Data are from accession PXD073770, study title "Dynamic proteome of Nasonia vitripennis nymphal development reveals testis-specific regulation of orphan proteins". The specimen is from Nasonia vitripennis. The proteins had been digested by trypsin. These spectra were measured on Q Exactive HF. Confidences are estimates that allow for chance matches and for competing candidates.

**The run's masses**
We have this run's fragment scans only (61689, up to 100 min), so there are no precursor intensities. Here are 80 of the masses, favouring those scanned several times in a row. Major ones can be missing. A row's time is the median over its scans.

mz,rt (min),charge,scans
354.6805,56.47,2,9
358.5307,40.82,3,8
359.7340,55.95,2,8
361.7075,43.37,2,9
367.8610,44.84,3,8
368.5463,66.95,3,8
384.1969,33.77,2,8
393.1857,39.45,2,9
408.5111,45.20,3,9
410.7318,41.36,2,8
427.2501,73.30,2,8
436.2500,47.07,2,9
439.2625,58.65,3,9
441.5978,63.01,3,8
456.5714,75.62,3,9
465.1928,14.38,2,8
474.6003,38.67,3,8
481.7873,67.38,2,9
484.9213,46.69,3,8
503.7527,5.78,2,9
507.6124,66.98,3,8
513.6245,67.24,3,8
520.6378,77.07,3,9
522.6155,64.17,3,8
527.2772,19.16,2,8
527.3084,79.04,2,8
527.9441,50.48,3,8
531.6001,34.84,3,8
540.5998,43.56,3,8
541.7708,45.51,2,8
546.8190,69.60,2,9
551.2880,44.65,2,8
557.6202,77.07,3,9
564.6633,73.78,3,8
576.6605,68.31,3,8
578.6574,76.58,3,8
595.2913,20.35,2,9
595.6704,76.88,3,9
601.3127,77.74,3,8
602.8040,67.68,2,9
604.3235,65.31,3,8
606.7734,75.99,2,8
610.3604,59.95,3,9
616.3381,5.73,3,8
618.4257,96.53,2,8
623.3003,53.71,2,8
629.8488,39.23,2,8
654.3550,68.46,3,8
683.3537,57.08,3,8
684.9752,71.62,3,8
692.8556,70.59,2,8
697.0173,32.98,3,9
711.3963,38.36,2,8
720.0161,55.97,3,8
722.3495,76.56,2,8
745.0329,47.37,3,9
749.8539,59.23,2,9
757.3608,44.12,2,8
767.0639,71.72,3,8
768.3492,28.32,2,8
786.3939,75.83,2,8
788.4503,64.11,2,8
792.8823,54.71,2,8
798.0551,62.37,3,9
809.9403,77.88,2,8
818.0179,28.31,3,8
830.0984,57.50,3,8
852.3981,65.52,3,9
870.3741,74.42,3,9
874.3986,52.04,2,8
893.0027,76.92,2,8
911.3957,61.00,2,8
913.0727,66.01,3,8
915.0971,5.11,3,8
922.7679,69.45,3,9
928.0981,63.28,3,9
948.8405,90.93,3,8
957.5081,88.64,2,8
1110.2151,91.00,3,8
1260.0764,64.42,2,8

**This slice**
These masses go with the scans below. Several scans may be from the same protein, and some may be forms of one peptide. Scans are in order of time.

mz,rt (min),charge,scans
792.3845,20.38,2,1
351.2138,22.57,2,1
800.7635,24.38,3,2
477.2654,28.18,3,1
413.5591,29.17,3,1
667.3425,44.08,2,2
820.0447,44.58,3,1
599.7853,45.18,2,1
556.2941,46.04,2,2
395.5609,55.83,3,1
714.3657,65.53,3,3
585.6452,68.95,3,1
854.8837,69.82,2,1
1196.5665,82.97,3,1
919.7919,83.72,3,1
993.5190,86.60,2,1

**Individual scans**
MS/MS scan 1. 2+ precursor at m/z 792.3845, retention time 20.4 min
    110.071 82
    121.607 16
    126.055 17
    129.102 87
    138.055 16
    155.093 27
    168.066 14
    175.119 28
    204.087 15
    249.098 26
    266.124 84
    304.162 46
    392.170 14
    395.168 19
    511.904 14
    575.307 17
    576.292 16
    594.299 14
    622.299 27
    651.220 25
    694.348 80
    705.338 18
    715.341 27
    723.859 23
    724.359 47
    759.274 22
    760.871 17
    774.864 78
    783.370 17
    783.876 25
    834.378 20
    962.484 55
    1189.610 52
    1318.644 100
Explained peaks:
y(1)	175.119
y(3)	392.170
y(5)	576.292
y(6)	705.338
y(7)	834.378
y(8)	962.484
y(10)	1189.610
y(11)	1318.644
y(12)^2	723.859
b(2)	266.124
b(3)	395.168
b(5)	622.299
y(12)-NH3^2	715.341
b(2)-NH3	249.098
a(5)	594.299
precursor-H2O^2	783.370
precursor-NH3^2	783.876
immonium H	110.071
Putative peptide: HQENIKEEALGC(+57.02)R
How sure: confident
Protein: Sarcosine dehydrogenase (A0A7M7H5V6)

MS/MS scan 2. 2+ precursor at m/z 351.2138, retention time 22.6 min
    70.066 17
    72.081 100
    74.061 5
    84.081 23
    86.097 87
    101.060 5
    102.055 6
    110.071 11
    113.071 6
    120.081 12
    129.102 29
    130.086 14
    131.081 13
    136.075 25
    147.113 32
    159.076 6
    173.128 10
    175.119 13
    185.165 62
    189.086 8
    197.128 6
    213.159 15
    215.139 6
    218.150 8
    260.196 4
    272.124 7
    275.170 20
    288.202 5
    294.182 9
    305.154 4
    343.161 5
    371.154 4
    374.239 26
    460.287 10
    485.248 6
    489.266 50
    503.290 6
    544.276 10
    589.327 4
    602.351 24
Explained peaks:
y(1)	147.113
y(2)	218.150
y(3)	275.170
y(4)	374.239
y(5)	489.266
y(6)	602.351
b(2)	213.159
y(1)-H2O	129.102
y(1)-NH3	130.086
a(2)	185.165
int. DVG	272.124
int. DVGA	343.161
immonium V	72.081
immonium K-NH3	84.081
immonium L/I	86.097
Putative peptide: VLDVGAK
How sure: confident
Protein: Sarcosine dehydrogenase (A0A7M7H5V6)

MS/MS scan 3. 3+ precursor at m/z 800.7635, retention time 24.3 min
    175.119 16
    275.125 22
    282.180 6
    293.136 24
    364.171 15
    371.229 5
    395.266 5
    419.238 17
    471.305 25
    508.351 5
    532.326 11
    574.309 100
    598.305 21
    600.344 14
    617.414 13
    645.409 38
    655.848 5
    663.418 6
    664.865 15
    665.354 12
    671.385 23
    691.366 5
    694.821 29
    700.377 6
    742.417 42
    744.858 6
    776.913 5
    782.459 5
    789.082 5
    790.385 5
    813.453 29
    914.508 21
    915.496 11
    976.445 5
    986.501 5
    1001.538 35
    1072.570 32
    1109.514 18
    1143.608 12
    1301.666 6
Explained peaks: -
Putative peptide: no peptide assigned

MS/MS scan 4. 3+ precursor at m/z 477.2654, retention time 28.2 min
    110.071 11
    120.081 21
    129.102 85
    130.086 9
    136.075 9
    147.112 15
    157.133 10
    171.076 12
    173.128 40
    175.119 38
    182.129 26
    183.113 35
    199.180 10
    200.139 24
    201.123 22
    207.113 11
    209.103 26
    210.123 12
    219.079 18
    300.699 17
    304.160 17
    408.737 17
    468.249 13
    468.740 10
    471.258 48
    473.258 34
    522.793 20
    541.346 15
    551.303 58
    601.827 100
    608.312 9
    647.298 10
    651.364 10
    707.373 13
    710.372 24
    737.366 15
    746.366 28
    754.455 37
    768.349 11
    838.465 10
Explained peaks:
y(1)	175.119
y(5)^2	300.699
y(7)^2	408.737
y(8)^2	473.258
y(9)^2	522.793
y(10)^2	551.303
y(11)^2	601.827
y(12)^2	651.364
b(2)-H2O	210.123
b(5)-NH3	468.249
a(2)	200.139
precursor-H2O^3	471.258
int. VT-CO	173.128
int. VT-H2O	183.113
int. VT	201.123
Putative peptide: QVTGVETDRGVIR
How sure: confident
Protein: Sarcosine dehydrogenase (A0A7M7H5V6)

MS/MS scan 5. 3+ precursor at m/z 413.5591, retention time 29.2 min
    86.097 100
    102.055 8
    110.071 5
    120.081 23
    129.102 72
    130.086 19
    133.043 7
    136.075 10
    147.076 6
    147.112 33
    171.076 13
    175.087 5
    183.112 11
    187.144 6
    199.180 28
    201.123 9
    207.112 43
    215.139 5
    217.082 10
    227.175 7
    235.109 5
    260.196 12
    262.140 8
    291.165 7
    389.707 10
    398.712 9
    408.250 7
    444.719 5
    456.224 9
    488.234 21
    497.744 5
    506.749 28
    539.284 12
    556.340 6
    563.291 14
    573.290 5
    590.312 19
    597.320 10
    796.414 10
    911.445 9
Explained peaks:
y(1)	147.112
y(3)	291.165
y(5)	539.284
y(7)	796.414
y(7)^2	398.712
y(8)	911.445
y(8)^2	456.224
y(9)^2	506.749
y(10)^2	563.291
b(2)	227.175
y(1)-H2O	129.102
y(1)-NH3	130.086
y(7)-H2O^2	389.707
y(9)-H2O^2	497.744
a(2)	199.180
int. LT-CO	187.144
int. LT	215.139
int. TD	217.082
immonium L/I	86.097
immonium E	102.055
immonium F	120.081
Putative peptide: ILTDEKTFGSK
How sure: confident
Protein: Sarcosine dehydrogenase (A0A7M7H5V6)

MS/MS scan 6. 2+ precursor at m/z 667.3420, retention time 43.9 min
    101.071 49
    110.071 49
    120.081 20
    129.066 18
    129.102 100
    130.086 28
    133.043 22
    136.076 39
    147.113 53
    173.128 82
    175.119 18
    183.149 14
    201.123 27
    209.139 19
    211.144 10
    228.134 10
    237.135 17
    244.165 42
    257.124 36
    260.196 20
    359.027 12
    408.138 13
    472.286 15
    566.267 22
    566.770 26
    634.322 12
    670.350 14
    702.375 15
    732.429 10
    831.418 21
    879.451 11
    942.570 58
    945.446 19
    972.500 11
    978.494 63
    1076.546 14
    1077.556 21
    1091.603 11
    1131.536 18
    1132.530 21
Explained peaks:
y(1)	175.119
y(4)	472.286
y(6)	702.375
y(7)	831.418
y(8)	978.494
y(9)	1077.556
b(2)	129.066
b(3)	257.124
a(2)	101.071
immonium F	120.081
Putative peptide: GAQVFEETPVTR
How sure: confident
Protein: Sarcosine dehydrogenase (A0A7M7H5V6)

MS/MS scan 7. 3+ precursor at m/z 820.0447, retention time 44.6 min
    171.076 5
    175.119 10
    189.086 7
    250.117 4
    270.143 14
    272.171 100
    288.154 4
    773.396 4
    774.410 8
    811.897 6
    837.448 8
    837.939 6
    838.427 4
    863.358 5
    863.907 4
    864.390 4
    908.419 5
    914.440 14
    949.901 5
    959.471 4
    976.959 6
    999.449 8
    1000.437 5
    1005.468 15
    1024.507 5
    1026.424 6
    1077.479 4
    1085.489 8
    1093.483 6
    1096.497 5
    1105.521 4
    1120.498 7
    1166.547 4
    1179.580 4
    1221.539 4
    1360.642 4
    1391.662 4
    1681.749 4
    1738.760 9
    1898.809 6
Explained peaks:
y(1)	175.119
y(2)	272.171
y(8)	914.440
y(10)	1179.580
y(12)	1391.662
y(15)^2	863.907
y(17)^2	976.959
y(18)^2	1005.468
y(19)^2	1085.489
b(2)	189.086
b(3)	288.154
b(20)^2	1093.483
y(9)-H2O	1024.507
y(14)-NH3^2	811.897
b(2)-H2O	171.076
b(3)-H2O	270.143
Putative peptide: STVC(+57.02)GPESFTPDHKPIMGEDPR with an M+1 precursor
How sure: fairly confident
Protein: Sarcosine dehydrogenase (A0A7M7H5V6)

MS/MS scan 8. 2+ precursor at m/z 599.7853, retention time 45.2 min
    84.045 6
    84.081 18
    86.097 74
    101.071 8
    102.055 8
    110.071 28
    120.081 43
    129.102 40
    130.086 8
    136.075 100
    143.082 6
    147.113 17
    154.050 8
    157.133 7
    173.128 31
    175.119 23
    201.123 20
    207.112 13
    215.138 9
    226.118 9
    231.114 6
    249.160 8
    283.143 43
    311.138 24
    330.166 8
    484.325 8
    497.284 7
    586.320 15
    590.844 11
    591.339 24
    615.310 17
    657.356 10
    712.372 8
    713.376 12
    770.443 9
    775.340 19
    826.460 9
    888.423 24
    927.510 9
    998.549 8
Explained peaks:
y(1)	147.113
y(6)	615.310
y(7)	775.340
y(8)	888.423
b(2)	311.138
y(1)-H2O	129.102
y(1)-NH3	130.086
a(2)	283.143
immonium Q-NH3	84.045
immonium K-NH3	84.081
immonium L/I	86.097
immonium Q	101.071
immonium F	120.081
immonium Y	136.075
Putative peptide: FYLC(+57.02)GPDAQK
How sure: fairly confident
Protein: Sarcosine dehydrogenase (A0A7M7H5V6)
Another precursor seems to contribute: TVEVLAPEVNK, charge 2, m/z 599.84; its peaks: b(2) 201.123, b(3) 330.166, y(5) 586.320, y(6) 657.356, y(7) 770.443, y(9) 998.549

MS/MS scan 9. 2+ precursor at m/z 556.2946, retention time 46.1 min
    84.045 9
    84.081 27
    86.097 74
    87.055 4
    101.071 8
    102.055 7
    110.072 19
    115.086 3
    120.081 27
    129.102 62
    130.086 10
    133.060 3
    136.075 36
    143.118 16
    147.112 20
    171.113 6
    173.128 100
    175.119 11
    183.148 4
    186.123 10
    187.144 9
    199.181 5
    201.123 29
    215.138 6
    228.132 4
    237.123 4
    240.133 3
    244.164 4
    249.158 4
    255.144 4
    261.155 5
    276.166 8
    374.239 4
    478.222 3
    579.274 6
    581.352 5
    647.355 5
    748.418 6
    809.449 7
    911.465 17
Explained peaks:
y(1)	147.112
y(2)	261.155
y(3)	374.239
y(4)^2	244.164
y(5)	647.355
y(7)	911.465
b(2)	201.123
y(1)-H2O	129.102
y(1)-NH3	130.086
a(2)	173.128
int. LN	228.132
immonium K-NH3	84.081
immonium L/I	86.097
immonium N	87.055
immonium Y	136.075
Putative peptide: TVYTC(+57.02)ILNK
How sure: confident
Protein: Sarcosine dehydrogenase (A0A7M7H5V6)

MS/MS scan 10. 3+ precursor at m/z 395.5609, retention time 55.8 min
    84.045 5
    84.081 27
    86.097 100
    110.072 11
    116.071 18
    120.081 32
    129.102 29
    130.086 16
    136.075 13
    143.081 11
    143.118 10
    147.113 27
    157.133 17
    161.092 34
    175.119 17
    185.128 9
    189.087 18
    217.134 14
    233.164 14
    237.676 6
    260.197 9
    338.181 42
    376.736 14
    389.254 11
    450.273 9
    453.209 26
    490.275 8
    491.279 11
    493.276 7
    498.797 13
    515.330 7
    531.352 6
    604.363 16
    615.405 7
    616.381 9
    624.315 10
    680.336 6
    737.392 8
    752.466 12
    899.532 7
Explained peaks:
y(1)	147.113
y(2)	260.197
y(5)	615.405
y(6)	752.466
y(6)^2	376.736
y(7)	899.532
y(7)^2	450.273
y(8)^2	498.797
b(2)	189.087
y(1)-H2O	129.102
y(1)-NH3	130.086
a(2)	161.092
int. HELL	493.276
int. PFHEL	624.315
int. PFHELL	737.392
immonium E-H2O	84.045
immonium K-NH3	84.081
immonium L/I	86.097
immonium H	110.072
immonium F	120.081
Putative peptide: TSPFHELLLK
How sure: confident
Protein: Sarcosine dehydrogenase (A0A7M7H5V6)
Another precursor seems to contribute: KLFIGGLDYR, charge 3, m/z 394.56; its peaks: y(1) 175.119, y(2) 338.181, b(3) 389.254, y(3) 453.209, b(6) 616.381, y(6) 680.336

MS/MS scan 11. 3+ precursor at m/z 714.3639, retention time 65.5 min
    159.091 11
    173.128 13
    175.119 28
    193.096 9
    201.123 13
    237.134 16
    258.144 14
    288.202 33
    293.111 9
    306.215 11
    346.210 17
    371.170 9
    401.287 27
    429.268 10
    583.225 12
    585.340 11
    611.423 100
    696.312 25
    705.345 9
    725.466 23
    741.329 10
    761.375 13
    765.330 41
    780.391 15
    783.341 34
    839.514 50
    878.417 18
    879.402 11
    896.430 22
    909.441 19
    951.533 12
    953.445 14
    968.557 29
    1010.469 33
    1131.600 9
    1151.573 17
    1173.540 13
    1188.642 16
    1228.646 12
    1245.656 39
Explained peaks:
y(1)	175.119
y(2)	288.202
y(3)	401.287
y(5)	611.423
y(5)^2	306.215
y(6)	725.466
y(7)	839.514
y(8)	968.557
y(9)	1131.600
y(10)	1188.642
y(11)	1245.656
b(2)	237.134
b(5)	583.225
b(6)	696.312
b(7)	783.341
b(8)	896.430
b(9)	953.445
b(10)	1010.469
b(11)	1173.540
y(8)-NH3	951.533
y(11)-NH3	1228.646
b(7)-H2O	765.330
b(8)-H2O	878.417
int. LS-CO	173.128
int. LS	201.123
int. SIG	258.144
int. YE	293.111
Putative peptide: VHGEC(+57.02)LSIGGYENNPIILR
How sure: confident
Protein: Sarcosine dehydrogenase (A0A7M7H5V6)

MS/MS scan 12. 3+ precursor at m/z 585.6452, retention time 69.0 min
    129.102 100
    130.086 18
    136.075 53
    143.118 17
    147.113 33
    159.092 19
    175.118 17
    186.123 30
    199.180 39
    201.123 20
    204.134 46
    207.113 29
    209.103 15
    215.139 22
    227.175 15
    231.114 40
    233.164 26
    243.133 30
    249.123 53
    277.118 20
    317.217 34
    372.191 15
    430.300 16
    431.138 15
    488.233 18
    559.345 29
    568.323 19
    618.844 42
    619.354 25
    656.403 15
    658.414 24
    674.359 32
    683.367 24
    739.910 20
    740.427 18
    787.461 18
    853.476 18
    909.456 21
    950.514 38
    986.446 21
Explained peaks:
y(1)	147.113
y(2)	204.134
y(3)	317.217
y(4)	430.300
y(5)	559.345
y(6)	658.414
y(7)	787.461
y(8)	950.514
y(10)^2	568.323
y(11)^2	618.844
y(12)^2	683.367
y(13)^2	739.910
b(2)	277.118
y(1)-H2O	129.102
y(1)-NH3	130.086
y(2)-H2O	186.123
y(12)-H2O^2	674.359
b(3)-H2O	372.191
a(2)	249.123
int. IL-CO	199.180
int. LE-CO	215.139
int. IL	227.175
int. LE	243.133
immonium Y	136.075
Putative peptide: EFLETGKYEVEILGK
How sure: confident
Protein: Sarcosine dehydrogenase (A0A7M7H5V6)

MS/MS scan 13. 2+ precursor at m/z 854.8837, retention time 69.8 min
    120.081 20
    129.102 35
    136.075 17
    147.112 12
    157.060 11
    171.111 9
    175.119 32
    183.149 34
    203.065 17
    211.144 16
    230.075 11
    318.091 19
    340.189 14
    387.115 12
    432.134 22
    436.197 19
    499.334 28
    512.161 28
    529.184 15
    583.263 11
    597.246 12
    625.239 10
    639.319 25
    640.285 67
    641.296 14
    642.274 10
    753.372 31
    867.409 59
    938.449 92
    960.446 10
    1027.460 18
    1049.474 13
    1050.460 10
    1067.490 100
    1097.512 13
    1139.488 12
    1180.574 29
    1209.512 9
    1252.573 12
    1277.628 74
Explained peaks:
y(1)	175.119
y(3)	436.197
y(4)	583.263
y(5)	640.285
y(6)	753.372
y(7)	867.409
y(8)	938.449
y(9)	1067.490
y(10)	1180.574
y(11)	1277.628
y(11)^2	639.319
b(2)	203.065
b(3)	318.091
b(4)	432.134
b(5)	529.184
b(6)	642.274
y(9)-H2O	1049.474
y(9)-NH3	1050.460
b(5)-NH3	512.161
b(6)-NH3	625.239
int. LG	171.111
int. PI-CO	183.149
int. PI	211.144
int. DN	230.075
immonium F	120.081
Putative peptide: SDDNPIEANLGFTC(+57.02)R
How sure: confident
Protein: Sarcosine dehydrogenase (A0A7M7H5V6)

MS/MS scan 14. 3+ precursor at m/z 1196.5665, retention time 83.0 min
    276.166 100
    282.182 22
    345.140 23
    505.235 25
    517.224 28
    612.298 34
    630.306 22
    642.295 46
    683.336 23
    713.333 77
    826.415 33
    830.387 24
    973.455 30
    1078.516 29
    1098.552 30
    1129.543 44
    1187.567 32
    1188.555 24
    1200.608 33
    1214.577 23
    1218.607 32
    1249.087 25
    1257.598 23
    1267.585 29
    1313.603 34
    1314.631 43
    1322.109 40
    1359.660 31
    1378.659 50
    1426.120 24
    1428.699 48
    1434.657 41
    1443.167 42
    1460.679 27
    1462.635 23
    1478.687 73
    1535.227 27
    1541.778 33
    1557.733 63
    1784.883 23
Explained peaks:
y(2)	276.166
y(4)	505.235
y(5)	642.295
y(6)	713.333
y(7)	826.415
y(11)	1200.608
y(13)	1428.699
y(14)	1541.778
y(16)	1784.883
y(20)^2	1078.516
y(23)^2	1257.598
y(24)^2	1322.109
y(25)^2	1378.659
y(26)^2	1443.167
y(27)^2	1478.687
y(28)^2	1535.227
b(5)	517.224
b(6)	630.306
b(8)	830.387
y(23)-NH3^2	1249.087
y(24)-NH3^2	1313.603
y(26)-NH3^2	1434.657
b(6)-H2O	612.298
b(7)-H2O	683.336
int. TQD	345.140
Putative peptide: ATQDTLAELEQETGENAGWINNGGLFIAHNDTR with an M+2 precursor
How sure: confident
Protein: Sarcosine dehydrogenase (A0A7M7H5V6)

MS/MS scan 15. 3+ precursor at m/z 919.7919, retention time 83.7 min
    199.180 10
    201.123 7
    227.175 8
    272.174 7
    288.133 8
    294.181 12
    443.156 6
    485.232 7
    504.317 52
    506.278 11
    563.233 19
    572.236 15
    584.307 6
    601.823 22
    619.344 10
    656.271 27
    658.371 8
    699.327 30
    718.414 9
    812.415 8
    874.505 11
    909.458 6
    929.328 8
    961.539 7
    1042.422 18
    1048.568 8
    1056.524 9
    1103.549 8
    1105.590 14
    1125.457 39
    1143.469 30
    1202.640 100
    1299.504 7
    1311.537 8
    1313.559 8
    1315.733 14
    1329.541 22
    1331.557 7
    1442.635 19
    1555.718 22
Explained peaks:
y(2)	294.181
y(4)	504.317
y(5)	619.344
y(6)	718.414
y(8)	874.505
y(9)	961.539
y(10)	1048.568
y(11)	1105.590
y(12)	1202.640
y(12)^2	601.823
y(13)	1315.733
y(13)^2	658.371
b(9)	929.328
b(10)	1042.422
b(11)	1143.469
b(11)^2	572.236
b(12)	1329.541
b(13)	1442.635
b(14)	1555.718
b(11)-H2O	1125.457
b(11)-H2O^2	563.233
b(12)-H2O	1311.537
b(12)-H2O^2	656.271
int. IL-CO	199.180
int. IL	227.175
int. TW	288.133
int. PGSSGV	485.232
Putative peptide: HGGTEADC(+57.02)TITWILPGSSGVVDPIFK
How sure: confident
Protein: Sarcosine dehydrogenase (A0A7M7H5V6)

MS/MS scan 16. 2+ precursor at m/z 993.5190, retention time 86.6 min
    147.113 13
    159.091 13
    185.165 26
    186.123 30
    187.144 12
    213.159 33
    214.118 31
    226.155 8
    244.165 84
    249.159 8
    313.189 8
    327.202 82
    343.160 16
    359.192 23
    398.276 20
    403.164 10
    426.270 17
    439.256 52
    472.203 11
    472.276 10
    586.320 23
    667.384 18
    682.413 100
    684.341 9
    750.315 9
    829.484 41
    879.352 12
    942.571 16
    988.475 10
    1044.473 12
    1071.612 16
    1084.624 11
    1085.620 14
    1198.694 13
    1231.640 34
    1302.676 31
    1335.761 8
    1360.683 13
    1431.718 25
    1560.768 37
Explained peaks:
y(1)	147.113
y(2)	244.165
y(3)	359.192
y(4)	472.276
y(6)	682.413
y(7)	829.484
y(8)	942.571
y(9)	1071.612
y(10)	1231.640
y(11)	1302.676
y(12)	1431.718
y(13)	1560.768
b(2)	213.159
b(3)	327.202
b(4)	426.270
b(9)	1044.473
y(2)-H2O	226.155
a(2)	185.165
a(4)	398.276
int. VN-CO	186.123
int. VN	214.118
int. VNV	313.189
int. NVE	343.160
int. C(+57.02)EL	403.164
int. PLLD	439.256
int. NVEE	472.203
Putative peptide: IVNVEEAC(+57.02)ELFPLLDPK
How sure: confident
Protein: Sarcosine dehydrogenase (A0A7M7H5V6)

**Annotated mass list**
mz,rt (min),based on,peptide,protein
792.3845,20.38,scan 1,HQENIKEEALGC(+57.02)R,Sarcosine dehydrogenase (A0A7M7H5V6)
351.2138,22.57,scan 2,VLDVGAK,Sarcosine dehydrogenase (A0A7M7H5V6)
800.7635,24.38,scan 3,unlabelled,-
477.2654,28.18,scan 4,QVTGVETDRGVIR,Sarcosine dehydrogenase (A0A7M7H5V6)
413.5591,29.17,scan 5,ILTDEKTFGSK,Sarcosine dehydrogenase (A0A7M7H5V6)
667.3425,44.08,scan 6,GAQVFEETPVTR,Sarcosine dehydrogenase (A0A7M7H5V6)
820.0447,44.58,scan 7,STVC(+57.02)GPESFTPDHKPIMGEDPR with an M+1 precursor,Sarcosine dehydrogenase (A0A7M7H5V6)
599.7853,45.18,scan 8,FYLC(+57.02)GPDAQK,Sarcosine dehydrogenase (A0A7M7H5V6)
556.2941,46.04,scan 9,TVYTC(+57.02)ILNK,Sarcosine dehydrogenase (A0A7M7H5V6)
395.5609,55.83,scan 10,TSPFHELLLK,Sarcosine dehydrogenase (A0A7M7H5V6)
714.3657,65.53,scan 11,VHGEC(+57.02)LSIGGYENNPIILR,Sarcosine dehydrogenase (A0A7M7H5V6)
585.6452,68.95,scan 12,EFLETGKYEVEILGK,Sarcosine dehydrogenase (A0A7M7H5V6)
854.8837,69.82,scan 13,SDDNPIEANLGFTC(+57.02)R,Sarcosine dehydrogenase (A0A7M7H5V6)
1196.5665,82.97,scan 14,ATQDTLAELEQETGENAGWINNGGLFIAHNDTR with an M+2 precursor,Sarcosine dehydrogenase (A0A7M7H5V6)
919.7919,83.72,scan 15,HGGTEADC(+57.02)TITWILPGSSGVVDPIFK,Sarcosine dehydrogenase (A0A7M7H5V6)
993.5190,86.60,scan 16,IVNVEEAC(+57.02)ELFPLLDPK,Sarcosine dehydrogenase (A0A7M7H5V6)

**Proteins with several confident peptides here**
- Scans 1, 2, 4, 5, 6, 7, 8, 9, 10, 11, 12, 13, 14, 15 and 16: 15 peptides of Sarcosine dehydrogenase (A0A7M7H5V6). These scans cover residues 150-182, 195-218, 249-284, 342-360, 399-420, 506-515, 574-586, 600-609, 626-660, 806-820 and 899-913 of its 939 residues.